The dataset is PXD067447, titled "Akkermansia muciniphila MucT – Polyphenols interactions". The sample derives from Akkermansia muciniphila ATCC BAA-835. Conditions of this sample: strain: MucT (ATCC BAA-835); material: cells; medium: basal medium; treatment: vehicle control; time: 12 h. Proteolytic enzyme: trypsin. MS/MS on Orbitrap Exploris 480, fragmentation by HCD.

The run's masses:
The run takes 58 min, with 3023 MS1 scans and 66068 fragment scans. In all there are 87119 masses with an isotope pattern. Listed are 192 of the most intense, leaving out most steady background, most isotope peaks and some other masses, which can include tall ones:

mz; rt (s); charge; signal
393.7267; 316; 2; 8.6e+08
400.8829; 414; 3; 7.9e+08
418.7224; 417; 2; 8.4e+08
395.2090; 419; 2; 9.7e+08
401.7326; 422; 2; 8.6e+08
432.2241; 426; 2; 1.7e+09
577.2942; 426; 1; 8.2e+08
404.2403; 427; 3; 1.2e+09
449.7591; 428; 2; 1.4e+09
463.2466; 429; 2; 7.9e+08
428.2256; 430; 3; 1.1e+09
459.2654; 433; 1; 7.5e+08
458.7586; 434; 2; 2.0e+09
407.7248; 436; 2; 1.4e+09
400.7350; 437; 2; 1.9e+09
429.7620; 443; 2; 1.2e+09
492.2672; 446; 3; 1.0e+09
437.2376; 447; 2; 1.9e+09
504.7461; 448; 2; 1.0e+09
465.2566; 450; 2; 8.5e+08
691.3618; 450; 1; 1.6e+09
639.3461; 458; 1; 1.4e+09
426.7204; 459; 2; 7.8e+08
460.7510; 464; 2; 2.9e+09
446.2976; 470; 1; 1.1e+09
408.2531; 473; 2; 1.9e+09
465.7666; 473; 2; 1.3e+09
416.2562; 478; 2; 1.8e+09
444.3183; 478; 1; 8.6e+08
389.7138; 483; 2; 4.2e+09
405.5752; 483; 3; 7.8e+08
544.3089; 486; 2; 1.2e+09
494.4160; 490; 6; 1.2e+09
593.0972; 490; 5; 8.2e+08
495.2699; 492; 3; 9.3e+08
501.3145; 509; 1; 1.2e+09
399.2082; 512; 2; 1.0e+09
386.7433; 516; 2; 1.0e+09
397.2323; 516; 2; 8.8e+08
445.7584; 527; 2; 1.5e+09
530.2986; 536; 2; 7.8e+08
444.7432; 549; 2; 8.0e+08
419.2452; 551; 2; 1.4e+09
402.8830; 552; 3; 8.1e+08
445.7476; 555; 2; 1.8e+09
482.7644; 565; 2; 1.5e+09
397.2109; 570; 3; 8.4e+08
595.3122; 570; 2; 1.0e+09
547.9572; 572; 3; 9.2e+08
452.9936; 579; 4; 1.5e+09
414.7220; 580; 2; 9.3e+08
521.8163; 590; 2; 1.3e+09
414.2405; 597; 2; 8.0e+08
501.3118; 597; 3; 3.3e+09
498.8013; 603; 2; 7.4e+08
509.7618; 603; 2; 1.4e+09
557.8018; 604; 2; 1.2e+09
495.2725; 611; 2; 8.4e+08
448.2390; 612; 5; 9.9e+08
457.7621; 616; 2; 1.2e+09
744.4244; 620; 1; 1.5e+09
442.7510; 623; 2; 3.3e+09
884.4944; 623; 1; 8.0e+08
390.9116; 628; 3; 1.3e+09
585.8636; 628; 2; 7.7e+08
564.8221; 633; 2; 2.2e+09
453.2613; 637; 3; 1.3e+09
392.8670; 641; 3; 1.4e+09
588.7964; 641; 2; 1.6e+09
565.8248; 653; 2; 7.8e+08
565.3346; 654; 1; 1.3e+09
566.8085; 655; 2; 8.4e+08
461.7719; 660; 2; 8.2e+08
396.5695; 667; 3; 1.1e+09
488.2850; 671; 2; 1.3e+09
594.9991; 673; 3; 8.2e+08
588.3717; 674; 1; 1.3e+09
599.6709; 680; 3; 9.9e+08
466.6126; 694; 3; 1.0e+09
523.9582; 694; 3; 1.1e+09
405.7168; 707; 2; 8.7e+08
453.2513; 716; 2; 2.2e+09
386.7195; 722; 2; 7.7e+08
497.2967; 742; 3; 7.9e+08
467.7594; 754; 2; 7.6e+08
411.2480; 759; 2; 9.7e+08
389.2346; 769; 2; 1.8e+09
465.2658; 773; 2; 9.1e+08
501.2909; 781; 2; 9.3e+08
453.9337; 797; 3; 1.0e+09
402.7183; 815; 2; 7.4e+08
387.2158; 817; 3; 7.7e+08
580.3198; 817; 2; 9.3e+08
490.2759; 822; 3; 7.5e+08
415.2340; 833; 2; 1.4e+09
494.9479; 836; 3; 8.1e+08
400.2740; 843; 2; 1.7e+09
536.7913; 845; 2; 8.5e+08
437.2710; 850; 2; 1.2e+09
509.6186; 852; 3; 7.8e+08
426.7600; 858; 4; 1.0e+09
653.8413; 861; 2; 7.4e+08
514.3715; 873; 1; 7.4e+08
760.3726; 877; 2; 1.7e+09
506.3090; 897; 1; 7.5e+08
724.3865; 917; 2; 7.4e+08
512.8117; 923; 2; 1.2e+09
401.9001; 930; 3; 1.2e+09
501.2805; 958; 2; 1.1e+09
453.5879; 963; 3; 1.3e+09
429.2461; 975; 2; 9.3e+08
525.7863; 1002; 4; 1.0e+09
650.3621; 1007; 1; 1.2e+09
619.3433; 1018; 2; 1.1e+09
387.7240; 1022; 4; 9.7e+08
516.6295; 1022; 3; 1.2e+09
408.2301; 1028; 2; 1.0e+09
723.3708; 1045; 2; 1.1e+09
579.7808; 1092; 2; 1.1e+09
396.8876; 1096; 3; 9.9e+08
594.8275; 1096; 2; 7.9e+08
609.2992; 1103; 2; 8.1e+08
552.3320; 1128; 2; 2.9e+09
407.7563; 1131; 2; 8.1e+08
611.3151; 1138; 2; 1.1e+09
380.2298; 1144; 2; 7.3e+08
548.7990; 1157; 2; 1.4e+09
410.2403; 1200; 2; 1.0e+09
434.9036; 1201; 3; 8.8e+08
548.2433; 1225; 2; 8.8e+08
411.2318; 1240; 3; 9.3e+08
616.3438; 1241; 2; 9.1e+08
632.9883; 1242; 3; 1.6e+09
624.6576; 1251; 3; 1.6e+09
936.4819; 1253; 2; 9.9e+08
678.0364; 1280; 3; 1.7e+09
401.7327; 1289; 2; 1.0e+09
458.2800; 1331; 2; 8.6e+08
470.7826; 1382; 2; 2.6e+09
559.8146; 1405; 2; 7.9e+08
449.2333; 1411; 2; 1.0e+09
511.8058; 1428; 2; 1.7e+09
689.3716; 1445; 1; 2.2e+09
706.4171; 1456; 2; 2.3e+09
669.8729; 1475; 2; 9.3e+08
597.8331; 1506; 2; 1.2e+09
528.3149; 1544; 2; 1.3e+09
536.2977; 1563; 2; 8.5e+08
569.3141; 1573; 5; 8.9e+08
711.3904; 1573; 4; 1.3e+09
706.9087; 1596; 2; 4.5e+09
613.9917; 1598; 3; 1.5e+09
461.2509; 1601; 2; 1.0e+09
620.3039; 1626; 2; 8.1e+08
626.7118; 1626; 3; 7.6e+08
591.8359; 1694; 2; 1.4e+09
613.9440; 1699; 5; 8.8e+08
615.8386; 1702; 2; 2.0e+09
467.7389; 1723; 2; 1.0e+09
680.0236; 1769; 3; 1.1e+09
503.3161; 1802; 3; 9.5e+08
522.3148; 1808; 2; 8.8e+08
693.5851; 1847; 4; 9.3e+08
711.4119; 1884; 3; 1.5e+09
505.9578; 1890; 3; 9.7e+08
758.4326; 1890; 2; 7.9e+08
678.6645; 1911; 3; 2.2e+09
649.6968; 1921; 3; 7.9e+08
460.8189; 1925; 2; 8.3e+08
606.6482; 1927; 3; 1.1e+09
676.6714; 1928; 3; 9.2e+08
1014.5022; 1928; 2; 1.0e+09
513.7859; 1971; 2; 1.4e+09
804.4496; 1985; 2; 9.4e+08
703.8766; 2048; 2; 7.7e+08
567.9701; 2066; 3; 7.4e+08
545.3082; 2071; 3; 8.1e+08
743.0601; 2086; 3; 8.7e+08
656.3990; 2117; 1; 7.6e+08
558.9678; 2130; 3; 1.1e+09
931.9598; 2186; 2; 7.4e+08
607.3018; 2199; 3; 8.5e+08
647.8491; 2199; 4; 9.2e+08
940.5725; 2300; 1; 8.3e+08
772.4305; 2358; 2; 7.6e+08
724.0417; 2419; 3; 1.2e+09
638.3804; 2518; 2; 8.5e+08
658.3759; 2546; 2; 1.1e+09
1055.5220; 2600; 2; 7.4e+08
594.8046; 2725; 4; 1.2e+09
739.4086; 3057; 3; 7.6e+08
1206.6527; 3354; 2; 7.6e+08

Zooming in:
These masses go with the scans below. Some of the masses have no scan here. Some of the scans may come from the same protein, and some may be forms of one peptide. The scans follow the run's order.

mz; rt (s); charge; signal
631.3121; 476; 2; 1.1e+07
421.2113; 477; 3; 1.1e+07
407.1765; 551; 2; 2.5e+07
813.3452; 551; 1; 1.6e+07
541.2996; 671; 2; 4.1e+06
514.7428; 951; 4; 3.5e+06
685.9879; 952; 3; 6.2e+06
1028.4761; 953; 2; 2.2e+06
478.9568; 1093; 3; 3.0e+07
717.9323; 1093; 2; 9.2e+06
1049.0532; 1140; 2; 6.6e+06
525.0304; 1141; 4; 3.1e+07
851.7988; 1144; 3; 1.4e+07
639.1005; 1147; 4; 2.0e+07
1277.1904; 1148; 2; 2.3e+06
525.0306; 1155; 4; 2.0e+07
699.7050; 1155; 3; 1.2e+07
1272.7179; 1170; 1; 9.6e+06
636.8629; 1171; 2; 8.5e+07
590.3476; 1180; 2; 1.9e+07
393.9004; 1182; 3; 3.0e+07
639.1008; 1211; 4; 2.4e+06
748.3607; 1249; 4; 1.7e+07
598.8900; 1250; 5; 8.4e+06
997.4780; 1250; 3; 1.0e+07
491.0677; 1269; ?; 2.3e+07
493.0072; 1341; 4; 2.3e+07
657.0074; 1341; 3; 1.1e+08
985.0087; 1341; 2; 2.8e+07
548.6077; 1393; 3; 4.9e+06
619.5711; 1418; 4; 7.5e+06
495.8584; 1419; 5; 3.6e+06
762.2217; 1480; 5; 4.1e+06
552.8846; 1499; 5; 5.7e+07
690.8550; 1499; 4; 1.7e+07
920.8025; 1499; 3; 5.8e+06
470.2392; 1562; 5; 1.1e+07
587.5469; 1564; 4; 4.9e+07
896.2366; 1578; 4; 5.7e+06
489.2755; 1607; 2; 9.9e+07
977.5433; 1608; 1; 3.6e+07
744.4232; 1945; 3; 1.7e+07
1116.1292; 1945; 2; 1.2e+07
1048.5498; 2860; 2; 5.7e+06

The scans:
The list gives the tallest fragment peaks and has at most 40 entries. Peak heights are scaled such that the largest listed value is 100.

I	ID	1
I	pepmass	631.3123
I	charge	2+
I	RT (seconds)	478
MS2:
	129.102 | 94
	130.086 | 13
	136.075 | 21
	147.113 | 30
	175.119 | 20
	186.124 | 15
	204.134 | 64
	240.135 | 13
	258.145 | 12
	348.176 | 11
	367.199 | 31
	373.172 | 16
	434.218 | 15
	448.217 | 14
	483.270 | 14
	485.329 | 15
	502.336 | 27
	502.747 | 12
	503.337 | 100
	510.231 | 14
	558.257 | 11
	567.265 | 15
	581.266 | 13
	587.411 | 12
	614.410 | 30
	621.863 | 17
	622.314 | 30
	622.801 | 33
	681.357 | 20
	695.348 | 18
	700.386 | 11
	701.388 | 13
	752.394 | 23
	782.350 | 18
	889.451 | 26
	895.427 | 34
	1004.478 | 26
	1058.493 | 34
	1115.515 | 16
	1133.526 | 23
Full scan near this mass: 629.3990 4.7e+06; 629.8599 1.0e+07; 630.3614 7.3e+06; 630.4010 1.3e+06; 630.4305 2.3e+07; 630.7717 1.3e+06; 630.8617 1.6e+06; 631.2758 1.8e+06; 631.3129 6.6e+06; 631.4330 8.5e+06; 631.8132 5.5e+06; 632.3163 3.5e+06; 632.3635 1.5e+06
Peak labels: 129.102 y1-18, 130.086 y1-17, 136.075 imm(Y), 147.113 y1, 186.124 y2-18, 204.134 y2, 240.135 b2-18, 258.145 b2, 367.199 y3, 373.172 b3, 448.217 b8^2+, 502.747 y9^2+, 510.231 b4, 558.257 b10^2+, 567.265 y10^2+, 581.266 b5, 622.314 p-18^2+, 622.801 p-17^2+, 681.357 y6, 752.394 y7, 782.350 b7, 889.451 y8, 895.427 b8, 1004.478 y9, 1058.493 b9, 1115.515 b10, 1133.526 y10
Best match: KEDHASNLYGK, 0.99
Source protein: ErfK/YbiS/YcfS/YnhG family protein (Amuc_0820, B2UQB8)

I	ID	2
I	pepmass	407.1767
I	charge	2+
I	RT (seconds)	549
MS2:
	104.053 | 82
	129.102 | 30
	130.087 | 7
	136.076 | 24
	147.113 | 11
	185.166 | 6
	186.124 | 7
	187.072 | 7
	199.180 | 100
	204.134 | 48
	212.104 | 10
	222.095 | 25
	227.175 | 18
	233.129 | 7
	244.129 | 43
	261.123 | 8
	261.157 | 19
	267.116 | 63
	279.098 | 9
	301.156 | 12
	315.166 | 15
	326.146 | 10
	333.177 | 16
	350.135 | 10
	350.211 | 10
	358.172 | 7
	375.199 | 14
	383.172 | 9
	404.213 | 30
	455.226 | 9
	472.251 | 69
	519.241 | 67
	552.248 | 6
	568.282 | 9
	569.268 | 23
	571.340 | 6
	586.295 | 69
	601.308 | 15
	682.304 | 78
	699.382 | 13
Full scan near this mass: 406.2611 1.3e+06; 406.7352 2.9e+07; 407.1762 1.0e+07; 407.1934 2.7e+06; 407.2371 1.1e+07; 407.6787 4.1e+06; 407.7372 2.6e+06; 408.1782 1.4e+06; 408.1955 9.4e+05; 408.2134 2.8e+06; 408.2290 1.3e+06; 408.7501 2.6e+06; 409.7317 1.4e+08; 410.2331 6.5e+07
Peak labels: 104.053 imm(M), 129.102 y1-18, 130.087 y1-17, 136.076 imm(Y), 147.113 y1, 186.124 y2-18, 187.072 internal DA, 204.134 y2, 267.116 a2, 279.098 internal YD, 315.166 y3-18, 333.177 y3, 350.135 internal YDA, 404.213 y4, 519.241 y5, 682.304 y6
Best match: MYDAEGK, 0.99
Source protein: ErfK/YbiS/YcfS/YnhG family protein (Amuc_0820, B2UQB8)
Another precursor seems to contribute: LINPNNK (2+), giving 227.175 b2, 261.157 y2, 375.199 y3, 472.251 y4, 586.295 y5, 699.382 y6

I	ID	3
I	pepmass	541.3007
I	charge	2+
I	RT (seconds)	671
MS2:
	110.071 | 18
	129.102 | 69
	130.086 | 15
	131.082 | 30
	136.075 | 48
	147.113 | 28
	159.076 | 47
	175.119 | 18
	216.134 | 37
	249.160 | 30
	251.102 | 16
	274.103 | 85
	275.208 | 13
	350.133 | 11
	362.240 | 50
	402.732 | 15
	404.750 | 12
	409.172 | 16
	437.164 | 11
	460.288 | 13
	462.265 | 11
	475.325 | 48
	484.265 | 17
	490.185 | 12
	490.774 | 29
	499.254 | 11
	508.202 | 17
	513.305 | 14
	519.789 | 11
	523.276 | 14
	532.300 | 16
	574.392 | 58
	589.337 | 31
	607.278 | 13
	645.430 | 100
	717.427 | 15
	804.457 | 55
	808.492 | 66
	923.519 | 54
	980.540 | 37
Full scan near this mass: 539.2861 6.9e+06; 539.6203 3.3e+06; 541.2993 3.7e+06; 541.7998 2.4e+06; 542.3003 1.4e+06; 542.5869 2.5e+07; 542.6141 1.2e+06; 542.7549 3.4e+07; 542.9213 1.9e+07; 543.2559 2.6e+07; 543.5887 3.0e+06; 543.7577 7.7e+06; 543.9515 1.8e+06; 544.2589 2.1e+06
Peak labels: 129.102 y1-18, 130.086 y1-17, 131.082 a2, 136.075 imm(Y), 147.113 y1, 159.076 b2, 216.134 internal SK, 274.103 b3, 275.208 y2, 350.133 internal DYA, 362.240 y3, 404.750 y7^2+, 409.172 a4, 437.164 b4, 462.265 y8^2+, 475.325 y4, 490.774 y9^2+, 508.202 b5, 574.392 y5, 607.278 b6, 645.430 y6, 808.492 y7, 923.519 y8, 980.540 y9
Best match: TGDYAVISKK, 0.99
Source protein: ErfK/YbiS/YcfS/YnhG family protein (Amuc_0820, B2UQB8)

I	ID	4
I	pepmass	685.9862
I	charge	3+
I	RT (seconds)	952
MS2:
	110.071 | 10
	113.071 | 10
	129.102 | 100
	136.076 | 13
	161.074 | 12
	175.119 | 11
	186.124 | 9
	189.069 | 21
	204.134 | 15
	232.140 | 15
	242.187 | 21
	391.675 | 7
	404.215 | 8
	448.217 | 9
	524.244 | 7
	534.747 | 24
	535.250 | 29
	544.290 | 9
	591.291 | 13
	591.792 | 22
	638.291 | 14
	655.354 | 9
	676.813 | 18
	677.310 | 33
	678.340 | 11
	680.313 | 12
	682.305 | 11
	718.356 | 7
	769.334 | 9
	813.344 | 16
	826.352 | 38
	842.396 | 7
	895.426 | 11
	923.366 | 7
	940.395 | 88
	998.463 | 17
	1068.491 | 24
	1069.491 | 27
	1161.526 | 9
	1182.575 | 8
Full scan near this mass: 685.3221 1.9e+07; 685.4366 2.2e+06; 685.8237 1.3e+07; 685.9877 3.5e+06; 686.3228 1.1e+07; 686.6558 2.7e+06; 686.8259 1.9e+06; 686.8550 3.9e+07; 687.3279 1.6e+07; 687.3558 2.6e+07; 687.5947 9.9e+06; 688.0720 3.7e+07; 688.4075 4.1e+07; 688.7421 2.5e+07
Relative to scan 1, the neutral mass is about 794.33 Da heavier. Recurring here: that scan's b8, b8^2+ and y2. Moved by the same mass: scan 1's y3 to 1161.526 (y10 here).
Peak labels: 110.071 imm(H), 129.102 y1-18, 136.076 imm(Y), 186.124 y2-18, 204.134 y2, 391.675 b7^2+, 404.215 y4, 448.217 b8^2+, 680.313 p-17^3+, 682.305 y6, 813.344 y7, 842.396 y15^2+, 895.426 b8, 998.463 y9, 1161.526 y10
Best match: KEDHASNLYGKMYDAEGK, 0.90
Source protein: ErfK/YbiS/YcfS/YnhG family protein (Amuc_0820, B2UQB8)
Another precursor seems to contribute: GMLKNGMNYEGR (2+), giving 175.119 y1, 189.069 b2, 232.140 y2, 524.244 y4, 544.290 b5, 638.291 y5, 769.334 y6, 826.352 y7, 940.395 y8, 1068.491 y9

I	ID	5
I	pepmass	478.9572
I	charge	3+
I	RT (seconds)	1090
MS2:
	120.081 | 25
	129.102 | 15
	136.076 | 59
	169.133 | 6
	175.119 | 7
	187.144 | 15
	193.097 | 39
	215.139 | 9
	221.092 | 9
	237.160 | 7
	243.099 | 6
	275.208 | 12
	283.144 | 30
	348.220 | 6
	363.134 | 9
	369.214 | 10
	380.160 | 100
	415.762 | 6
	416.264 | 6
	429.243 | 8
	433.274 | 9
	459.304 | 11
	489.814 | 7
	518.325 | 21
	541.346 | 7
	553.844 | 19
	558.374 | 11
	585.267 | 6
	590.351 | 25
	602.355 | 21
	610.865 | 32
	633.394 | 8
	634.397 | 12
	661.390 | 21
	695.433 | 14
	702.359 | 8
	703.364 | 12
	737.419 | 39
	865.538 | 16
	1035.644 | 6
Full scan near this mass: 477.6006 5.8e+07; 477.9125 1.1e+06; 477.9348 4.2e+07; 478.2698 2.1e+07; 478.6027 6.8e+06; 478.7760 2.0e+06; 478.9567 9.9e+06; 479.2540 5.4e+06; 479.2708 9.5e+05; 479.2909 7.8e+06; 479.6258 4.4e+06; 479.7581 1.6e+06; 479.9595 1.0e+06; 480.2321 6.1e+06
Peak labels: 175.119 y1, 187.144 a2, 215.139 b2, 348.220 y6^2+, 433.274 y8^2+, 459.304 y4, 489.814 y9^2+, 518.325 y10^2+, 541.346 y5-17, 553.844 y11^2+, 558.374 y5, 602.355 y12-17^2+, 610.865 y12^2+, 661.390 y13^2+, 695.433 y6, 865.538 y8, 1035.644 y10
Best match: LTNAGLGLHVGKVR, 0.99
Source protein: ErfK/YbiS/YcfS/YnhG family protein (Amuc_0820, B2UQB8)

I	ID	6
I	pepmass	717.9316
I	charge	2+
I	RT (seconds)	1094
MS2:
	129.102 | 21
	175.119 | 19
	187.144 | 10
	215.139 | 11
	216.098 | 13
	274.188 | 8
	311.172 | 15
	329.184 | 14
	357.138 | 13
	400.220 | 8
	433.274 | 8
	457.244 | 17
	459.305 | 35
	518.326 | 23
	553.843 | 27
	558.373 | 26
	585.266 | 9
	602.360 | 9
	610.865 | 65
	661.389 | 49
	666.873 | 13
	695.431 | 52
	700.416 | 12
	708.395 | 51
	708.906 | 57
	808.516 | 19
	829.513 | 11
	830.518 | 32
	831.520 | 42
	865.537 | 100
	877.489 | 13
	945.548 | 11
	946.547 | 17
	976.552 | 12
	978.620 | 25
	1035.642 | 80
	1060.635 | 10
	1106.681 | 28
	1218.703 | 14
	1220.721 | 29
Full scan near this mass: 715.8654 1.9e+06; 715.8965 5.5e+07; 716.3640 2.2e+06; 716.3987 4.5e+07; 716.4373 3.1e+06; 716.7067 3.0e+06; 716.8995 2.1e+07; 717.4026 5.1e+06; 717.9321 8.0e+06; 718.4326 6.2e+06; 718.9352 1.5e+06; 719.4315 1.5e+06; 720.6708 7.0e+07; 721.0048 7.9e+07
Same neutral mass as scan 5, in a different charge state and at about the same time. Recurring here: that scan's y6, y8, y8^2+, y10, y10^2+, y11^2+, y12^2+ and y13^2+.
Peak labels: 175.119 y1, 187.144 a2, 215.139 b2, 216.098 internal TN, 274.188 y2, 311.172 b3-18, 329.184 b3, 400.220 b4, 433.274 y8^2+, 457.244 b5, 459.305 y4, 518.326 y10^2+, 553.843 y11^2+, 558.373 y5, 610.865 y12^2+, 661.389 y13^2+, 695.431 y6, 808.516 y7, 865.537 y8, 877.489 b9, 976.552 b10, 978.620 y9, 1035.642 y10, 1106.681 y11, 1220.721 y12
Best match: LTNAGLGLHVGKVR, 0.99
Source protein: ErfK/YbiS/YcfS/YnhG family protein (Amuc_0820, B2UQB8)

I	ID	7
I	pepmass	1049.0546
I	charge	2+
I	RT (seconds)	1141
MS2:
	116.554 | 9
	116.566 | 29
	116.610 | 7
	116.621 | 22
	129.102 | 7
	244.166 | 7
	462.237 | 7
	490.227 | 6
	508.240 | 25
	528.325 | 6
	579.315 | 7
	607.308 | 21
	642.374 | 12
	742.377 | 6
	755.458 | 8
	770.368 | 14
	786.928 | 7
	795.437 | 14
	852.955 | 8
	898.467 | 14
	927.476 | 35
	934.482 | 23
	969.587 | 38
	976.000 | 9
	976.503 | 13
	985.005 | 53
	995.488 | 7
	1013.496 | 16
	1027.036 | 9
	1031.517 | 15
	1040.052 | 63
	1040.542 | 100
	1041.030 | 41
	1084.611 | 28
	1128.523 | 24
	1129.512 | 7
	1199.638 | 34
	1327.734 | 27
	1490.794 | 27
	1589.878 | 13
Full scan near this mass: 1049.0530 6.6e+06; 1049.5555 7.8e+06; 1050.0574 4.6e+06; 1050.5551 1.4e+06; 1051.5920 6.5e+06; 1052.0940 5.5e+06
Peak labels: 129.102 y1-18, 244.166 y2, 490.227 b4-18, 508.240 b4, 528.325 y4, 579.315 a5, 607.308 b5, 642.374 y5, 742.377 a6, 755.458 y6, 770.368 b6, 786.928 y13-17^2+, 795.437 y13^2+, 852.955 y14^2+, 898.467 b7, 927.476 b15^2+, 934.482 y15^2+, 969.587 y8, 976.000 b16^2+, 976.503 b16^2+ isotope, 985.005 y16^2+, 995.488 b8-18, 1013.496 b8, 1040.052 p-18^2+, 1040.542 p-17^2+, 1084.611 y9, 1128.523 b9, 1199.638 y10, 1327.734 y11, 1490.794 y12, 1589.878 y13
Best match: KTYDVYKDDTLLNRQPK, 0.99
Source protein: ErfK/YbiS/YcfS/YnhG family protein (Amuc_0820, B2UQB8)

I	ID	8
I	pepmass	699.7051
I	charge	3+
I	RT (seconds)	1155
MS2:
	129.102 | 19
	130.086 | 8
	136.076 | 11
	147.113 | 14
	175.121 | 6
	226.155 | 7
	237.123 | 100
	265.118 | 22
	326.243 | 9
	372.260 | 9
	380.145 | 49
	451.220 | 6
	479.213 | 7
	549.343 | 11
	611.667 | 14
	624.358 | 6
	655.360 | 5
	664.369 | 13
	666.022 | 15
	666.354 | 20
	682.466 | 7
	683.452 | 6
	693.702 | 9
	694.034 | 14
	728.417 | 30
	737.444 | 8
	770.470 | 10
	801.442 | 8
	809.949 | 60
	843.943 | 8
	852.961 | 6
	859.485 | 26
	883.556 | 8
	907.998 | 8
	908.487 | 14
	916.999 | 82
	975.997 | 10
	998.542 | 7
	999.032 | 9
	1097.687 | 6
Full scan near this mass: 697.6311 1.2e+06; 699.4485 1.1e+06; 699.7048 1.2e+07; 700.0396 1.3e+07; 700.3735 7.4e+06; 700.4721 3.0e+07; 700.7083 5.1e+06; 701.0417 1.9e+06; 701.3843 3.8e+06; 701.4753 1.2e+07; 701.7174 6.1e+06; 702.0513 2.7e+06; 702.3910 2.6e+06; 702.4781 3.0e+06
Peak labels: 129.102 y1-18, 130.086 y1-17, 136.076 imm(Y), 147.113 y1, 226.155 internal PK, 237.123 a2, 265.118 b2, 372.260 y3, 380.145 b3, 451.220 a4, 479.213 b4, 549.343 y9^2+, 611.667 y15^3+, 655.360 y11-18^2+, 664.369 y11^2+, 666.022 y16^3+, 666.354 y16^3+ isotope, 693.702 p-18^3+, 694.034 p-17^3+, 728.417 y12^2+, 770.470 y6, 801.442 y13-17^2+, 809.949 y13^2+, 859.485 y14^2+, 883.556 y7, 907.998 y15-18^2+, 908.487 y15-17^2+, 916.999 y15^2+, 975.997 b16^2+, 1097.687 y9
Best match: TYDVYKDDTLLNRQPKK, 0.99
Source protein: ErfK/YbiS/YcfS/YnhG family protein (Amuc_0820, B2UQB8)

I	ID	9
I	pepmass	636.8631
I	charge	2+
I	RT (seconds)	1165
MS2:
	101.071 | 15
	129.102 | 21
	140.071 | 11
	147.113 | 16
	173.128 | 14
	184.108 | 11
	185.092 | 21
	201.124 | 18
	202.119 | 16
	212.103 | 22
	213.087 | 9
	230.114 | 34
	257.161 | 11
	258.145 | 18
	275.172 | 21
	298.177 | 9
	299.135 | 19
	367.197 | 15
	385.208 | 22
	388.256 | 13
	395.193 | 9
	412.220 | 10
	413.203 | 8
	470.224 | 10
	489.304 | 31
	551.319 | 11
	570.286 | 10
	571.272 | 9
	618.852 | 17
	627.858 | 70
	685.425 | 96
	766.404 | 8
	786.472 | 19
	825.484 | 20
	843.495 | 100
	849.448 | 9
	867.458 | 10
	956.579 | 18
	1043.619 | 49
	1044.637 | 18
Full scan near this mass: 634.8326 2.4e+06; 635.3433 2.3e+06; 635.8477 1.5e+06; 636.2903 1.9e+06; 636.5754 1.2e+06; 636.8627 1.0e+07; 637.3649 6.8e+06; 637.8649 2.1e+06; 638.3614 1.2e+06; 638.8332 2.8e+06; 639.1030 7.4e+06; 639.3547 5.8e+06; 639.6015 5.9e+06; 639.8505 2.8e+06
Peak labels: 101.071 a1, 129.102 y1-18, 147.113 y1, 173.128 internal SI-28, 201.124 internal SI, 202.119 a2, 212.103 b2-18, 213.087 b2-17, 230.114 b2, 257.161 y2-18, 258.145 y2-17, 275.172 y2, 298.177 internal TPV, 299.135 b3-18, 388.256 y3, 412.220 b4-18, 413.203 b4-17, 470.224 b5-17, 489.304 y4, 570.286 b6-18, 571.272 b6-17, 627.858 p-18^2+, 685.425 y6, 766.404 b8-18, 786.472 y7, 825.484 y8-18, 843.495 y8, 867.458 b9-18, 956.579 y9, 1043.619 y10
Best match: QTSIGTPVTIQK, 0.99
Source protein: ErfK/YbiS/YcfS/YnhG family protein (Amuc_0820, B2UQB8)

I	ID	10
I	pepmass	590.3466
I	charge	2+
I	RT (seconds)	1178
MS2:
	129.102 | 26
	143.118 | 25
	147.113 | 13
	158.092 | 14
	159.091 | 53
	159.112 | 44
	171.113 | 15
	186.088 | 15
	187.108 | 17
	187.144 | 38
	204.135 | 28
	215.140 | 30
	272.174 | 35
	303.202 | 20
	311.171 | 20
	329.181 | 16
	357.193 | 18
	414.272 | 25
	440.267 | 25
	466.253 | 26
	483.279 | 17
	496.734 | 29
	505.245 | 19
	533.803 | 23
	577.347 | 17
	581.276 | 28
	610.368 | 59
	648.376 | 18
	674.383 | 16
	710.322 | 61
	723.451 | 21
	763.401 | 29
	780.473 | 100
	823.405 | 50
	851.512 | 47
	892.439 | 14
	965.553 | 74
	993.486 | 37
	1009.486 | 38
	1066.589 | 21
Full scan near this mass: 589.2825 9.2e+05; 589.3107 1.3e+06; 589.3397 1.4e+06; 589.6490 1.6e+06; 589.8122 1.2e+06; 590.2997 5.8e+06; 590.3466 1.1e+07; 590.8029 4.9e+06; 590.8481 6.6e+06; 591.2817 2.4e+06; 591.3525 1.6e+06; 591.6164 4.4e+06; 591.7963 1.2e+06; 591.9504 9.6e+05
Relative to scan 6, the neutral mass is about 255.17 Da lighter. Shared peaks include that scan's b2 and b3. Moved by the same mass: that scan's y4 to 204.135 (y2 here), y5 to 303.202 (y3 here), y6 to 440.267 (y4 here), y8 to 610.368 (y6 here), y9 to 723.451 (y7 here).
Peak labels: 129.102 y1-18, 143.118 internal GL-28, 147.113 y1, 158.092 internal NA-28, 171.113 internal GL, 186.088 internal NA, 187.108 y2-17, 187.144 a2, 204.135 y2, 215.140 b2, 303.202 y3, 311.171 b3-18, 329.181 b3, 440.267 y4, 483.279 y10^2+, 533.803 y11^2+, 610.368 y6, 723.451 y7, 780.473 y8, 851.512 y9, 965.553 y10, 1066.589 y11
Best match: LTNAGLGLHVGK, 0.99
Source protein: ErfK/YbiS/YcfS/YnhG family protein (Amuc_0820, B2UQB8)

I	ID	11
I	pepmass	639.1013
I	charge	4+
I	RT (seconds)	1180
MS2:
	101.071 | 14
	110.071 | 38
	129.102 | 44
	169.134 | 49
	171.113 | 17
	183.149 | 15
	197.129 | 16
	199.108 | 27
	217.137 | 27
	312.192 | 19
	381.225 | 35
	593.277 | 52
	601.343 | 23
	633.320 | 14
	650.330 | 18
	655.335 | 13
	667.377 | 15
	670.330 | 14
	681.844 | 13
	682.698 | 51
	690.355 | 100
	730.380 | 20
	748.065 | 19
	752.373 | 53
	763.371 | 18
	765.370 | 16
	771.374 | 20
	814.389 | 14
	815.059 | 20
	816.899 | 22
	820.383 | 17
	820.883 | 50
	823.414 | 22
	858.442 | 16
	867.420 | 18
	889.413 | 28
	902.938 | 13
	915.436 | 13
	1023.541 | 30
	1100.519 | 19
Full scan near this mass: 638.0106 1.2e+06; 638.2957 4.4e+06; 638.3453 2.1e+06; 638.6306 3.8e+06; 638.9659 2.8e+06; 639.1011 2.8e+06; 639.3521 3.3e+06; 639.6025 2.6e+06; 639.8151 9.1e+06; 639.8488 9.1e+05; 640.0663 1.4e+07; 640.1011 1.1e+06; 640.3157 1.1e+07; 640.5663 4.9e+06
Peak labels: 101.071 imm(Q), 171.113 a2, 199.108 b2, 312.192 b3, 601.343 y6, 633.320 y12-17^2+, 650.330 internal PPAQQQ, 667.377 internal PEAQKI, 681.844 y13-17^2+, 682.698 y19^3+, 690.355 y13^2+, 730.380 y7, 748.065 y21^3+, 858.442 y8, 1023.541 y19^2+
Best match: TPLPVPEAQKIPPAQQQESGGRKP, 0.90
Source protein: ErfK/YbiS/YcfS/YnhG family protein (Amuc_0820, B2UQB8)
Another precursor seems to contribute: LMAGHELATEGFAKGQTGSSAMPHK (4+), giving 381.225 y3, 670.330 y6, 752.373 b7, 814.389 y8, 823.414 b8, 915.436 y9, 1100.519 y11

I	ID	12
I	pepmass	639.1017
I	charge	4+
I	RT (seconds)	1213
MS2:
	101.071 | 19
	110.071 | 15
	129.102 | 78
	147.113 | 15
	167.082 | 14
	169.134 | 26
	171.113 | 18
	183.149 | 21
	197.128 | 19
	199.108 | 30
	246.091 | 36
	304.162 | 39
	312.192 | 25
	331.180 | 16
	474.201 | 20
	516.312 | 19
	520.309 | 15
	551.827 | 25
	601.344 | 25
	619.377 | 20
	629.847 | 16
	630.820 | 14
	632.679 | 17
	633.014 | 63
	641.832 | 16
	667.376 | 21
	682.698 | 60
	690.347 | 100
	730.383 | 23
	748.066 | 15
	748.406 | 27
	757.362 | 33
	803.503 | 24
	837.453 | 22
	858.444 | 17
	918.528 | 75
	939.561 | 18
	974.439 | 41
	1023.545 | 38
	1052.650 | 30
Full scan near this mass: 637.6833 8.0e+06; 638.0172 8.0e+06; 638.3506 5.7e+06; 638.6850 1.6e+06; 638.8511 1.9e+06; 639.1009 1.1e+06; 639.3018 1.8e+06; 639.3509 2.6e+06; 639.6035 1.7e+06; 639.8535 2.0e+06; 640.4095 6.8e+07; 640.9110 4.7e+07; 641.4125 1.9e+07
Same precursor as scan 11. Shared peaks include that scan's b3, y6, y7, y8, y13^2+, y19^2+, y19^3+ and y21^3+.
Peak labels: 101.071 imm(Q), 171.113 a2, 199.108 b2, 312.192 b3, 601.344 y6, 641.832 y12^2+, 667.376 internal PEAQKI, 682.698 y19^3+, 690.347 y13^2+, 730.383 y7, 748.066 y21^3+, 748.406 y21^3+ isotope, 858.444 y8, 1023.545 y19^2+
Best match: TPLPVPEAQKIPPAQQQESGGRKP, 0.90
Source protein: ErfK/YbiS/YcfS/YnhG family protein (Amuc_0820, B2UQB8)

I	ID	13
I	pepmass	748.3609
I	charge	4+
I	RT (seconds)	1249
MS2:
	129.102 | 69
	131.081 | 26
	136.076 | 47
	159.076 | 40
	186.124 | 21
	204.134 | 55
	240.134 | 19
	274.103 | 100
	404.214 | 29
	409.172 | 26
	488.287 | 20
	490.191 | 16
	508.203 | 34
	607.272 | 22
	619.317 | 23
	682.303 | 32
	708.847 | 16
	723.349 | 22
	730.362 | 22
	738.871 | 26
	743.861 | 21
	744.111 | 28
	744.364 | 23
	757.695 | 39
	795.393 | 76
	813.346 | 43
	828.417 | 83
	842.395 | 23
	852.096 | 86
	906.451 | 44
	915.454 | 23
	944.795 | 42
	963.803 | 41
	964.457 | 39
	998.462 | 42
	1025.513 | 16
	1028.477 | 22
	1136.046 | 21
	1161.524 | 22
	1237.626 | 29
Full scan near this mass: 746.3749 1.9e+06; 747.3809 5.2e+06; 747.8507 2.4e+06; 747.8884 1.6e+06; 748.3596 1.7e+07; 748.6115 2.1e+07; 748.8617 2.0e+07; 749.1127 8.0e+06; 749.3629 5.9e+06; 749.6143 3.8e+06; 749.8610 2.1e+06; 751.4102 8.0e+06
Compared with scan 4, the neutral mass is about 934.48 Da heavier. Shared peaks include scan 4's y2, y4, y6, y7, y9, y10 and y15^2+. Moved by the same mass, divided by the ion's charge: that scan's b8^2+ to 915.454 (b17^2+ here).
Peak labels: 129.102 y1-18, 131.081 a2, 136.076 imm(Y), 159.076 b2, 186.124 y2-18, 204.134 y2, 274.103 b3, 404.214 y4, 490.191 b5-18, 508.203 b5, 607.272 b6, 682.303 y6, 708.847 y25^4+, 743.861 p-18^4+, 744.111 p-17^4+, 744.364 p-17^4+ isotope, 757.695 y20^3+, 795.393 y21^3+, 813.346 y7, 828.417 y22^3+, 842.395 y15^2+, 852.096 y23^3+, 906.451 y24^3+, 915.454 b17^2+, 944.795 y25^3+, 963.803 y26^3+, 998.462 y9, 1028.477 y18^2+, 1136.046 y20^2+, 1161.524 y10
Best match: TGDYAVISKKEDHASNLYGKMYDAEGK, 0.99
Source protein: ErfK/YbiS/YcfS/YnhG family protein (Amuc_0820, B2UQB8)

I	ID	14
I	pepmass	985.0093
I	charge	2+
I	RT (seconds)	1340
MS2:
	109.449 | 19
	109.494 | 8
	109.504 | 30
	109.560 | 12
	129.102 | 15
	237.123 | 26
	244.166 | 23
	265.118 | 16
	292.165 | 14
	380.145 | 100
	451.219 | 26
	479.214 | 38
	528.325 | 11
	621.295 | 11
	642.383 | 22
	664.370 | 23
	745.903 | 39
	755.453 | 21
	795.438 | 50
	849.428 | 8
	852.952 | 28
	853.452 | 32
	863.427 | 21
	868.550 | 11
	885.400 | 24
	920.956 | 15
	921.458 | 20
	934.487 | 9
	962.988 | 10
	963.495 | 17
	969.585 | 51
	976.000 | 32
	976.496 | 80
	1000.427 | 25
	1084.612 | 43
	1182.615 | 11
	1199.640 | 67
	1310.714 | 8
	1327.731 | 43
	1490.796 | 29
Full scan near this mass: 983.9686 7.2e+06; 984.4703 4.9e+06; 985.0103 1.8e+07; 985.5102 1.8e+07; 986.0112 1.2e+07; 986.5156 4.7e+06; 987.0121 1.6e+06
Relative to scan 8, the neutral mass is about 128.09 Da lighter. Shared peaks include scan 8's b2, b3 and b4. Shifted by that mass, divided by the ion's charge: scan 8's y3 to 244.166 (y2 here), y7 to 755.453 (y6 here), y9 to 969.585 (y8 here), y12^2+ to 664.370 (y11^2+ here), y13^2+ to 745.903 (y12^2+ here).
Peak labels: 129.102 y1-18, 237.123 a2, 244.166 y2, 265.118 b2, 292.165 internal YK, 380.145 b3, 451.219 a4, 479.214 b4, 528.325 y4, 664.370 y11^2+, 745.903 y12^2+, 755.453 y6, 795.438 y13^2+, 852.952 y14^2+, 853.452 y14^2+ isotope, 863.427 b14^2+, 885.400 b7, 934.487 y15^2+, 969.585 y8, 976.000 p-18^2+, 976.496 p-17^2+, 1000.427 b8, 1084.612 y9, 1182.615 y10-17, 1199.640 y10, 1310.714 y11-17, 1327.731 y11, 1490.796 y12
Best match: TYDVYKDDTLLNRQPK, 0.99
Source protein: ErfK/YbiS/YcfS/YnhG family protein (Amuc_0820, B2UQB8)

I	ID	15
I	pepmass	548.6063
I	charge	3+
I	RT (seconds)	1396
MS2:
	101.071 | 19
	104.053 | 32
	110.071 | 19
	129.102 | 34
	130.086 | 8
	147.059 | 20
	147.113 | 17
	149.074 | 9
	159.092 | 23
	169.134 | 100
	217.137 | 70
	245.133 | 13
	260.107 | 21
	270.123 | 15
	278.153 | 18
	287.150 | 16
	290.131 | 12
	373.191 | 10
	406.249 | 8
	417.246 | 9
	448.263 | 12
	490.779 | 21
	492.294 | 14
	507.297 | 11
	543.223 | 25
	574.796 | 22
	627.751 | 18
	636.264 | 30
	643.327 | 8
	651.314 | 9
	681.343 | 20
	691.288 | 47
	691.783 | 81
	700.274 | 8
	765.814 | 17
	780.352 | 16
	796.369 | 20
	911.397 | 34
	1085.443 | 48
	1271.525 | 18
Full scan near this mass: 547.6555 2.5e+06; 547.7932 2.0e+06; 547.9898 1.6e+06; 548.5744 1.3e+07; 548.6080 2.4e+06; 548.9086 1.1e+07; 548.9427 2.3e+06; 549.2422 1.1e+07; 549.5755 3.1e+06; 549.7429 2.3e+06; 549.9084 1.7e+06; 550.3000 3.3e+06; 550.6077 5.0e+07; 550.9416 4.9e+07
Peak labels: 110.071 imm(H), 492.294 y4, 574.796 y10^2+, 643.327 y11^2+
Best match: NPFHPSTYAHFVAR, 0.60 / none of these, 0.40
Source protein: ErfK/YbiS/YcfS/YnhG family protein (Amuc_0820, B2UQB8), if the peptide is right

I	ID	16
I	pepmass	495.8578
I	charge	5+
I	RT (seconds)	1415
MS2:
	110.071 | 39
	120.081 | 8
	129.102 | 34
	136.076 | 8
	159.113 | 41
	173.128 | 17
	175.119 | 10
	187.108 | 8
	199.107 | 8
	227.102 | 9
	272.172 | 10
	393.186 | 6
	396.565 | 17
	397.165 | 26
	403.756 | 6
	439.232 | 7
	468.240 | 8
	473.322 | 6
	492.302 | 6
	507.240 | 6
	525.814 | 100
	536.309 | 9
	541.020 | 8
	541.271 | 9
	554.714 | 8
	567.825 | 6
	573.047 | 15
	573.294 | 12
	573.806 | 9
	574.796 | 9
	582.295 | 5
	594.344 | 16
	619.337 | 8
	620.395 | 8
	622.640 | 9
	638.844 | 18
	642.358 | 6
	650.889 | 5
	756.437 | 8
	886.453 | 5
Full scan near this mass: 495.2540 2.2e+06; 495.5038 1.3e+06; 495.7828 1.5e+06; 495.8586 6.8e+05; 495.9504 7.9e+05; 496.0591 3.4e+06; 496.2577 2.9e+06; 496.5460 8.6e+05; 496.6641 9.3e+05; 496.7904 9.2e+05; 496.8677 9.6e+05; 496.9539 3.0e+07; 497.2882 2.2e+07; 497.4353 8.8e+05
Peak labels: 110.071 imm(H), 120.081 imm(F), 129.102 y1-18, 136.076 imm(Y), 159.113 a2, 187.108 b2, 473.322 y4, 620.395 y5, 638.844 y11^2+, 886.453 y15^2+
Best match: SVPEYKNPFHPSTYAHFVARK, 0.90
Source protein: ErfK/YbiS/YcfS/YnhG family protein (Amuc_0820, B2UQB8)

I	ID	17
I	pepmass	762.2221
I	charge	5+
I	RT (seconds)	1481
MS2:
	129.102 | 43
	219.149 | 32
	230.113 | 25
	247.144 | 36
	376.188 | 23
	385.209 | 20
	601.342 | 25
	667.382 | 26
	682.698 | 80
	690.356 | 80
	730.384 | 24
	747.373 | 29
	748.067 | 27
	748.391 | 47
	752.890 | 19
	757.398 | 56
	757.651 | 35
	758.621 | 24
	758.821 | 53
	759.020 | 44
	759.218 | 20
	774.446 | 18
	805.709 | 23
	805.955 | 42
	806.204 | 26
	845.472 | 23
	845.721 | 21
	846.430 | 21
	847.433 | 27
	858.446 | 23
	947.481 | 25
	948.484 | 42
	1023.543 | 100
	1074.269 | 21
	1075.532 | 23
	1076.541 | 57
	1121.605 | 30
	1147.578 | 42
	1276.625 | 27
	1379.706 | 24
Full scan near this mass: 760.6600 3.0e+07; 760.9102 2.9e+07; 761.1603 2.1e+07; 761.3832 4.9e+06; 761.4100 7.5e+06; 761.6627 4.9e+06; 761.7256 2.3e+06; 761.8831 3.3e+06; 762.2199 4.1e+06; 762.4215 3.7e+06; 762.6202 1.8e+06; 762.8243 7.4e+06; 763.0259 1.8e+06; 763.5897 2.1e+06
Against scan 12, this peptide measures about 1253.70 Da heavier. The peaks in common include that scan's y6, y7, y8, y13^2+, y19^2+, y19^3+ and y21^3+.
Peak labels: 230.113 b2, 601.342 y6, 667.382 internal PEAQKI, 682.698 y19^3+, 690.356 y13^2+, 730.384 y7, 748.067 y21^3+, 758.621 p-18^5+, 758.821 p-17^5+, 759.020 p-17^5+ isotope, 759.218 p-17^5+ 2nd isotope, 774.446 b15-18^2+, 858.446 y8, 1023.543 y19^2+, 1121.605 y21^2+, 1379.706 y13
Best match: QTSIGTPVTIQKTPLPVPEAQKIPPAQQQESGGRKP, 0.60 / none of these, 0.40
Source protein: ErfK/YbiS/YcfS/YnhG family protein (Amuc_0820, B2UQB8), if the peptide is right
Another precursor seems to contribute: VFEAGATVDENTLR (2+), giving 247.144 b2, 376.188 b3, 846.430 y7, 947.481 y8, 1075.532 y10

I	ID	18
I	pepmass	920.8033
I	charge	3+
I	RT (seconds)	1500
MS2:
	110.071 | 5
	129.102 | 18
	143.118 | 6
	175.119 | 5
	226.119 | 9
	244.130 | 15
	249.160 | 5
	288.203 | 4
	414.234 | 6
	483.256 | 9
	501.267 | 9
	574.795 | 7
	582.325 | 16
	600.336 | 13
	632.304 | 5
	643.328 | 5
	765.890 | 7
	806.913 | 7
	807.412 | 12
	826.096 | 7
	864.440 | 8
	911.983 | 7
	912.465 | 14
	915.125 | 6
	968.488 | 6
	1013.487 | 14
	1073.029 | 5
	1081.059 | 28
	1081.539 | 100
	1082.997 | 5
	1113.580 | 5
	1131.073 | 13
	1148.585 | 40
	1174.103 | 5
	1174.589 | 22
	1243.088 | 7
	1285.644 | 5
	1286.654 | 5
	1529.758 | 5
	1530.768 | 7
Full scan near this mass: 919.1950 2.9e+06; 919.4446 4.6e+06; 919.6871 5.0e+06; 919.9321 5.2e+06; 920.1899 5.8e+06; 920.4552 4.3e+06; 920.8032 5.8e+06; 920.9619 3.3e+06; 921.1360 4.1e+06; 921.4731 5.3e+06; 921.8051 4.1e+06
Peak labels: 110.071 imm(H), 143.118 a2, 175.119 y1, 414.234 b4, 483.256 b5-18, 501.267 b5, 574.795 y10^2+, 582.325 b6-18, 600.336 b6, 632.304 internal PEYKN, 643.328 y11^2+, 806.913 b14^2+, 807.412 b14^2+ isotope, 915.125 p-17^3+, 1148.585 y10, 1285.644 y11, 1286.654 y22-18^2+, 1529.758 y13, 1530.768 y13 isotope
Best match: AVDKSVPEYKNPFHPSTYAHFVAR, 0.90
Source protein: ErfK/YbiS/YcfS/YnhG family protein (Amuc_0820, B2UQB8)

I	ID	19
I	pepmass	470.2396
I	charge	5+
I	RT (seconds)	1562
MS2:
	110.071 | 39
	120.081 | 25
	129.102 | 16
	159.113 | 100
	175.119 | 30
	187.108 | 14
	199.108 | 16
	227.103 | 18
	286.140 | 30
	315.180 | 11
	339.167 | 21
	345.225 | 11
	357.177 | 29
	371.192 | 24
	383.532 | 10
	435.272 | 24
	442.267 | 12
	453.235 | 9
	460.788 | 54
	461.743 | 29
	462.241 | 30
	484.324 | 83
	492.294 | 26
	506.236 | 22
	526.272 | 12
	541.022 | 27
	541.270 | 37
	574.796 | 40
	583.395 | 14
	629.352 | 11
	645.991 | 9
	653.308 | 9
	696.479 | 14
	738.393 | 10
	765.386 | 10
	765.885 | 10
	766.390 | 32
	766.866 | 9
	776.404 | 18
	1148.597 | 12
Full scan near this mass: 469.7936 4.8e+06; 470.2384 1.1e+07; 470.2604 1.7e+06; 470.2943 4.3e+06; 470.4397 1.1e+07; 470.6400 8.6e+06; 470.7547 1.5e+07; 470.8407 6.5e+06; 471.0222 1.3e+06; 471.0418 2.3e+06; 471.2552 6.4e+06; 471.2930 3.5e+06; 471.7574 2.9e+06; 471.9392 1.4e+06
Compared with scan 16, this peptide measures about 128.09 Da lighter. Recurring here: that scan's b2. Moved by the same mass, divided by the ion's charge: scan 16's y4 to 345.225 (y3 here), y5 to 492.294 (y4 here), y11^2+ to 574.796 (y10^2+ here).
Peak labels: 110.071 imm(H), 120.081 imm(F), 159.113 a2, 175.119 y1, 187.108 b2, 286.140 internal PST, 315.180 y5^2+, 345.225 y3, 383.532 y10^3+, 492.294 y4, 526.272 y9^2+, 574.796 y10^2+, 629.352 y5, 765.386 y13^2+, 765.885 y13^2+ isotope
Best match: SVPEYKNPFHPSTYAHFVAR, 0.90
Source protein: ErfK/YbiS/YcfS/YnhG family protein (Amuc_0820, B2UQB8)

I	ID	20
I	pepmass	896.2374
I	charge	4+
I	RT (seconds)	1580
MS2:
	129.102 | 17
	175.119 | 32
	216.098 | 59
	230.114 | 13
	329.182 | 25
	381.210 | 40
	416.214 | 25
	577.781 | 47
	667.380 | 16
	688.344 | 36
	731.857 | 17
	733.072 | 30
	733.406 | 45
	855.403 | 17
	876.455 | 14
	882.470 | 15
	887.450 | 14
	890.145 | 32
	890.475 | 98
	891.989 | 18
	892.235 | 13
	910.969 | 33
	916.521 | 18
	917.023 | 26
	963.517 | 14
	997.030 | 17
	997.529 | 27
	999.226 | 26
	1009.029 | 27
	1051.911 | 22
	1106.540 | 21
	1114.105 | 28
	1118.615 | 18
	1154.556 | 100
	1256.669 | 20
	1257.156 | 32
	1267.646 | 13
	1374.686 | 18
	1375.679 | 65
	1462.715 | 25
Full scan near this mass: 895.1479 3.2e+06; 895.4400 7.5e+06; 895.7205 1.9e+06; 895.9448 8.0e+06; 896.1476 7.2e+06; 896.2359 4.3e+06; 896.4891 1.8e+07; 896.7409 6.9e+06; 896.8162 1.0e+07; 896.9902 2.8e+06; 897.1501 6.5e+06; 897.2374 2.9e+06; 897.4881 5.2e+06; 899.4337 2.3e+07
Peak labels: 175.119 y1, 230.114 b2, 577.781 y11^2+, 667.380 internal PEAQKI, 891.989 p-17^4+, 892.235 p-17^4+ isotope, 910.969 y17^2+, 1009.029 y19^2+, 1114.105 y21^2+, 1154.556 y11, 1267.646 y12
Best match: QTSIGTPVTIQKTPLPVPEAQKIPPAQQQESGGR, 0.60 / none of these, 0.40
Source protein: ErfK/YbiS/YcfS/YnhG family protein (Amuc_0820, B2UQB8), if the peptide is right

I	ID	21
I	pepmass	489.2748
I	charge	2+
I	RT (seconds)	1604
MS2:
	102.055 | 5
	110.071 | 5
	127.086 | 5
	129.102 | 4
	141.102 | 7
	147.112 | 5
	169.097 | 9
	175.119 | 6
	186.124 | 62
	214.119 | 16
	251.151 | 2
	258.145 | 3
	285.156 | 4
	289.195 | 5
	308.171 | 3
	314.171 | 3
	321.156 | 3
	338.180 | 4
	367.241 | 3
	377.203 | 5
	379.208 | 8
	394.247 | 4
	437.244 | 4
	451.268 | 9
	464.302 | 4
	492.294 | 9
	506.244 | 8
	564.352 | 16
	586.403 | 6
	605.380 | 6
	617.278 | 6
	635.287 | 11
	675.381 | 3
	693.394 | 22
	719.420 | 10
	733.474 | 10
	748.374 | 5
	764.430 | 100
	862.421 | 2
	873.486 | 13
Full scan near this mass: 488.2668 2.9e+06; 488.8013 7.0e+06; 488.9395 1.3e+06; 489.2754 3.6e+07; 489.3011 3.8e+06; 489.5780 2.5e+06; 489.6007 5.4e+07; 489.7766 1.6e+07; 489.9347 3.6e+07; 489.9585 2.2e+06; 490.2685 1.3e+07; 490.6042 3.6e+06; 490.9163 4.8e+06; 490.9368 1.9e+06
Peak labels: 102.055 imm(E), 175.119 y1, 186.124 a2, 214.119 b2, 285.156 b3, 314.171 internal AEI, 321.156 y2-17, 338.180 y2, 451.268 y3, 564.352 y4, 675.381 y5-18, 693.394 y5, 764.430 y6
Best match: NVAEILYR, 0.99
Source protein: ErfK/YbiS/YcfS/YnhG family protein (Amuc_0820, B2UQB8)
Another precursor seems to contribute: AGIHIINLEETEK (3+), giving 147.112 y1, 377.203 y3, 379.208 b4, 492.294 b5, 506.244 y4, 605.380 b6, 635.287 y5, 719.420 b7, 748.374 y6, 862.421 y7

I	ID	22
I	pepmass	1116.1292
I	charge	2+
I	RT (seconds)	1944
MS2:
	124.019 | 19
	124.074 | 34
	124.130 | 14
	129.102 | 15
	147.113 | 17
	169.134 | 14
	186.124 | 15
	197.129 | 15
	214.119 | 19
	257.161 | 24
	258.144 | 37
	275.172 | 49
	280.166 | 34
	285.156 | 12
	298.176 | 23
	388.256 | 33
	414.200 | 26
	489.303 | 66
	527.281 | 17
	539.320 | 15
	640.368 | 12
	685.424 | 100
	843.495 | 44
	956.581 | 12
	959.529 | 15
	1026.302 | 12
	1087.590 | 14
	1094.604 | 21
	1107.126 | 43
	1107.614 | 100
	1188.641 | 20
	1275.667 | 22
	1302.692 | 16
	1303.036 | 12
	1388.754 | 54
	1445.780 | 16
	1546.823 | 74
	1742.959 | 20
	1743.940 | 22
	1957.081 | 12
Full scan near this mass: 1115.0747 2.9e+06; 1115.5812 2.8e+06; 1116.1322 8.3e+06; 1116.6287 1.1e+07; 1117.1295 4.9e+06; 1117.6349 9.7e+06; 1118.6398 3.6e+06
Compared with scan 9, this peptide measures about 958.53 Da heavier. The peaks in common include that scan's y1, y2, y3, y4, y6, y8 and y9. Shifted by that mass: scan 9's b2 to 1188.641 (b10 here).
Peak labels: 129.102 y1-18, 147.113 y1, 169.134 internal PV-28, 186.124 a2, 197.129 internal PV, 214.119 b2, 257.161 a3, 258.144 y2-17, 275.172 y2, 280.166 internal TPV-18, 285.156 b3, 298.176 internal TPV, 388.256 y3, 414.200 b4, 489.303 y4, 527.281 b5, 539.320 internal PVTIQ, 640.368 b6, 685.424 y6, 843.495 y8, 956.581 y9, 959.529 b8, 1087.590 b9, 1107.126 p-18^2+, 1107.614 p-17^2+, 1188.641 b10, 1275.667 b11, 1388.754 b12, 1445.780 b13, 1546.823 b14, 1742.959 b16, 1957.081 b18
Best match: NVAEILYRQTSIGTPVTIQK, 0.99
Source protein: ErfK/YbiS/YcfS/YnhG family protein (Amuc_0820, B2UQB8)

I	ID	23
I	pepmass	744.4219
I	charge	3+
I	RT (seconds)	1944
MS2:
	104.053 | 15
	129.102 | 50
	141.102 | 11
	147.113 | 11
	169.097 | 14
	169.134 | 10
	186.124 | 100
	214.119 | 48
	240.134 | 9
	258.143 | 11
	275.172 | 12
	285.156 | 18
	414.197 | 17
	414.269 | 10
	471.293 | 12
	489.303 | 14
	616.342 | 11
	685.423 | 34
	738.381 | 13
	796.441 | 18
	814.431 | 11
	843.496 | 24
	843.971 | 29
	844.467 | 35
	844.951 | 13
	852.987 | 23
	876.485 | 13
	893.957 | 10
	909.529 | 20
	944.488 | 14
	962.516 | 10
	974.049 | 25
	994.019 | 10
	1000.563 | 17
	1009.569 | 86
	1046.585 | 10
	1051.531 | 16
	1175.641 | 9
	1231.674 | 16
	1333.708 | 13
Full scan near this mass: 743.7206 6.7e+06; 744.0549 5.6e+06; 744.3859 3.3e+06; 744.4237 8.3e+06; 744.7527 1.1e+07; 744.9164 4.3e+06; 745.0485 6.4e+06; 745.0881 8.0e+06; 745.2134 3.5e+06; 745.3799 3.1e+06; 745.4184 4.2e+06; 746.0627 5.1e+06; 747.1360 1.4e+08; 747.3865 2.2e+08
The same neutral mass as scan 22, at another charge and at about the same time. Recurring here: that scan's b2, b3, b4, y1, y2, y4, y6 and y8.
Peak labels: 129.102 y1-18, 147.113 y1, 186.124 a2, 214.119 b2, 258.143 y2-17, 275.172 y2, 285.156 b3, 414.197 b4, 471.293 y4-18, 489.303 y4, 685.423 y6, 796.441 y14^2+, 843.496 y8, 843.971 y15-18^2+, 844.467 y15-17^2+, 852.987 y15^2+, 909.529 y16^2+, 974.049 y17^2+, 1000.563 y18-18^2+, 1009.569 y18^2+
Best match: NVAEILYRQTSIGTPVTIQK, 0.99
Source protein: ErfK/YbiS/YcfS/YnhG family protein (Amuc_0820, B2UQB8)

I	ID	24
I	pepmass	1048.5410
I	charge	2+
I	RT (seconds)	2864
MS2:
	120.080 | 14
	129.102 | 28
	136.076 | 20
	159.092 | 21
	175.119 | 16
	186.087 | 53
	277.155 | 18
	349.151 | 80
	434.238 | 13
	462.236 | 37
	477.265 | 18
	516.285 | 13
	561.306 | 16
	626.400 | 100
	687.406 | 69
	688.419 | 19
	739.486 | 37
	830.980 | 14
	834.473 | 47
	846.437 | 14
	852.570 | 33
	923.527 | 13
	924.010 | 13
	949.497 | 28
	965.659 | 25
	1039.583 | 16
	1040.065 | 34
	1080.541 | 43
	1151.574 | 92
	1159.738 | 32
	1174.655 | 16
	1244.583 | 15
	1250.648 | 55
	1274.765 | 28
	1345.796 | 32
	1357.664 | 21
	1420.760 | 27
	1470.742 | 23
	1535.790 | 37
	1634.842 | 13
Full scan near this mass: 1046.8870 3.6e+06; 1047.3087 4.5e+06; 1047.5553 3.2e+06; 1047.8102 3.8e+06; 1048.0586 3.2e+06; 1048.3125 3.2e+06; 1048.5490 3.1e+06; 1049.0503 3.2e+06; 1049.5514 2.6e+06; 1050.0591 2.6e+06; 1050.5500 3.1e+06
Peak labels: 120.080 imm(F), 129.102 y1-18, 136.076 imm(Y), 186.087 b2, 277.155 internal YL, 349.151 b3, 434.238 a4, 462.236 b4, 477.265 y5, 561.306 b5, 687.406 y7, 834.473 y8, 846.437 b8, 949.497 y9, 1080.541 y10, 1151.574 y11, 1244.583 b12-18, 1250.648 y12, 1420.760 y14, 1535.790 y15, 1634.842 y16
Best match: GQYLVDGLVAMDFPLSSGVK, 0.99
Source protein: ErfK/YbiS/YcfS/YnhG family protein (Amuc_0820, B2UQB8)

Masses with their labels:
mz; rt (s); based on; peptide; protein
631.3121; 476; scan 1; KEDHASNLYGK; ErfK/YbiS/YcfS/YnhG family protein (B2UQB8)
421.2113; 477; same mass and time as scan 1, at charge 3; KEDHASNLYGK; ErfK/YbiS/YcfS/YnhG family protein (B2UQB8)
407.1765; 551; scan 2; MYDAEGK; ErfK/YbiS/YcfS/YnhG family protein (B2UQB8)
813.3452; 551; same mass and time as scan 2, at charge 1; MYDAEGK; ErfK/YbiS/YcfS/YnhG family protein (B2UQB8)
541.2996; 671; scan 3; TGDYAVISKK; ErfK/YbiS/YcfS/YnhG family protein (B2UQB8)
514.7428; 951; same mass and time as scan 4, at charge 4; KEDHASNLYGKMYDAEGK; ErfK/YbiS/YcfS/YnhG family protein (B2UQB8)
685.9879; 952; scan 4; KEDHASNLYGKMYDAEGK; ErfK/YbiS/YcfS/YnhG family protein (B2UQB8)
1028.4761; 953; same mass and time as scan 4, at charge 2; KEDHASNLYGKMYDAEGK; ErfK/YbiS/YcfS/YnhG family protein (B2UQB8)
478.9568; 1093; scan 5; LTNAGLGLHVGKVR; ErfK/YbiS/YcfS/YnhG family protein (B2UQB8)
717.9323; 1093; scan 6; LTNAGLGLHVGKVR; ErfK/YbiS/YcfS/YnhG family protein (B2UQB8)
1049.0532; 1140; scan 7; KTYDVYKDDTLLNRQPK; ErfK/YbiS/YcfS/YnhG family protein (B2UQB8)
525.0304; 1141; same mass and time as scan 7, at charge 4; KTYDVYKDDTLLNRQPK; ErfK/YbiS/YcfS/YnhG family protein (B2UQB8)
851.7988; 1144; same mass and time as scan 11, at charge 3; TPLPVPEAQKIPPAQQQESGGRKP; ErfK/YbiS/YcfS/YnhG family protein (B2UQB8)
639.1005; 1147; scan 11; TPLPVPEAQKIPPAQQQESGGRKP; ErfK/YbiS/YcfS/YnhG family protein (B2UQB8)
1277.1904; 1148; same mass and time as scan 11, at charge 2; TPLPVPEAQKIPPAQQQESGGRKP; ErfK/YbiS/YcfS/YnhG family protein (B2UQB8)
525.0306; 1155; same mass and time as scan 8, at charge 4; TYDVYKDDTLLNRQPKK; ErfK/YbiS/YcfS/YnhG family protein (B2UQB8)
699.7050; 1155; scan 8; TYDVYKDDTLLNRQPKK; ErfK/YbiS/YcfS/YnhG family protein (B2UQB8)
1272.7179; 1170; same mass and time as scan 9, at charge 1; QTSIGTPVTIQK; ErfK/YbiS/YcfS/YnhG family protein (B2UQB8)
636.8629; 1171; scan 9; QTSIGTPVTIQK; ErfK/YbiS/YcfS/YnhG family protein (B2UQB8)
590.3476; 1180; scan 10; LTNAGLGLHVGK; ErfK/YbiS/YcfS/YnhG family protein (B2UQB8)
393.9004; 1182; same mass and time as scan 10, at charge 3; LTNAGLGLHVGK; ErfK/YbiS/YcfS/YnhG family protein (B2UQB8)
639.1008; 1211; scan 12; TPLPVPEAQKIPPAQQQESGGRKP; ErfK/YbiS/YcfS/YnhG family protein (B2UQB8)
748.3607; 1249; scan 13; TGDYAVISKKEDHASNLYGKMYDAEGK; ErfK/YbiS/YcfS/YnhG family protein (B2UQB8)
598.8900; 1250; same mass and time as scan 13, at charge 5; TGDYAVISKKEDHASNLYGKMYDAEGK; ErfK/YbiS/YcfS/YnhG family protein (B2UQB8)
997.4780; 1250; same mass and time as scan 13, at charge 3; TGDYAVISKKEDHASNLYGKMYDAEGK; ErfK/YbiS/YcfS/YnhG family protein (B2UQB8)
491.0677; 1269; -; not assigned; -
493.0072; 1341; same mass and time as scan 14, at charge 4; TYDVYKDDTLLNRQPK; ErfK/YbiS/YcfS/YnhG family protein (B2UQB8)
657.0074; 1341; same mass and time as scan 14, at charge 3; TYDVYKDDTLLNRQPK; ErfK/YbiS/YcfS/YnhG family protein (B2UQB8)
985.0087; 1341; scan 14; TYDVYKDDTLLNRQPK; ErfK/YbiS/YcfS/YnhG family protein (B2UQB8)
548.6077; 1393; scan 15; NPFHPSTYAHFVAR (uncertain); ErfK/YbiS/YcfS/YnhG family protein (B2UQB8), if the peptide is right
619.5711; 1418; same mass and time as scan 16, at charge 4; SVPEYKNPFHPSTYAHFVARK; ErfK/YbiS/YcfS/YnhG family protein (B2UQB8)
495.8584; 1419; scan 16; SVPEYKNPFHPSTYAHFVARK; ErfK/YbiS/YcfS/YnhG family protein (B2UQB8)
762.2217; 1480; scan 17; QTSIGTPVTIQKTPLPVPEAQKIPPAQQQESGGRKP (uncertain); ErfK/YbiS/YcfS/YnhG family protein (B2UQB8), if the peptide is right
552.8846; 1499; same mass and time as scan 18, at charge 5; AVDKSVPEYKNPFHPSTYAHFVAR; ErfK/YbiS/YcfS/YnhG family protein (B2UQB8)
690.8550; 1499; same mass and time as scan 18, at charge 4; AVDKSVPEYKNPFHPSTYAHFVAR; ErfK/YbiS/YcfS/YnhG family protein (B2UQB8)
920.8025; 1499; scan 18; AVDKSVPEYKNPFHPSTYAHFVAR; ErfK/YbiS/YcfS/YnhG family protein (B2UQB8)
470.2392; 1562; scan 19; SVPEYKNPFHPSTYAHFVAR; ErfK/YbiS/YcfS/YnhG family protein (B2UQB8)
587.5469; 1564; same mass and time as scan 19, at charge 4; SVPEYKNPFHPSTYAHFVAR; ErfK/YbiS/YcfS/YnhG family protein (B2UQB8)
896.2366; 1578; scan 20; QTSIGTPVTIQKTPLPVPEAQKIPPAQQQESGGR (uncertain); ErfK/YbiS/YcfS/YnhG family protein (B2UQB8), if the peptide is right
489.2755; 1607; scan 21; NVAEILYR; ErfK/YbiS/YcfS/YnhG family protein (B2UQB8)
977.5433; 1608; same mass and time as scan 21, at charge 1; NVAEILYR; ErfK/YbiS/YcfS/YnhG family protein (B2UQB8)
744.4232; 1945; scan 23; NVAEILYRQTSIGTPVTIQK; ErfK/YbiS/YcfS/YnhG family protein (B2UQB8)
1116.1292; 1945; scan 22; NVAEILYRQTSIGTPVTIQK; ErfK/YbiS/YcfS/YnhG family protein (B2UQB8)
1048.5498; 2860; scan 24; GQYLVDGLVAMDFPLSSGVK; ErfK/YbiS/YcfS/YnhG family protein (B2UQB8)

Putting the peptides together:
- Scans 1, 2, 3, 4, 5, 6, 7, 8, 9, 10, 11, 12, 13, 14, 16, 18, 19, 21, 22, 23 and 24: 18 peptides of ErfK/YbiS/YcfS/YnhG family protein (Amuc_0820, B2UQB8). These scans cover residues 35-59, 63-80, 93-112, 118-144, 173-186 and 200-243 of its 243 residues. Scans 15, 17 and 20 may belong here too.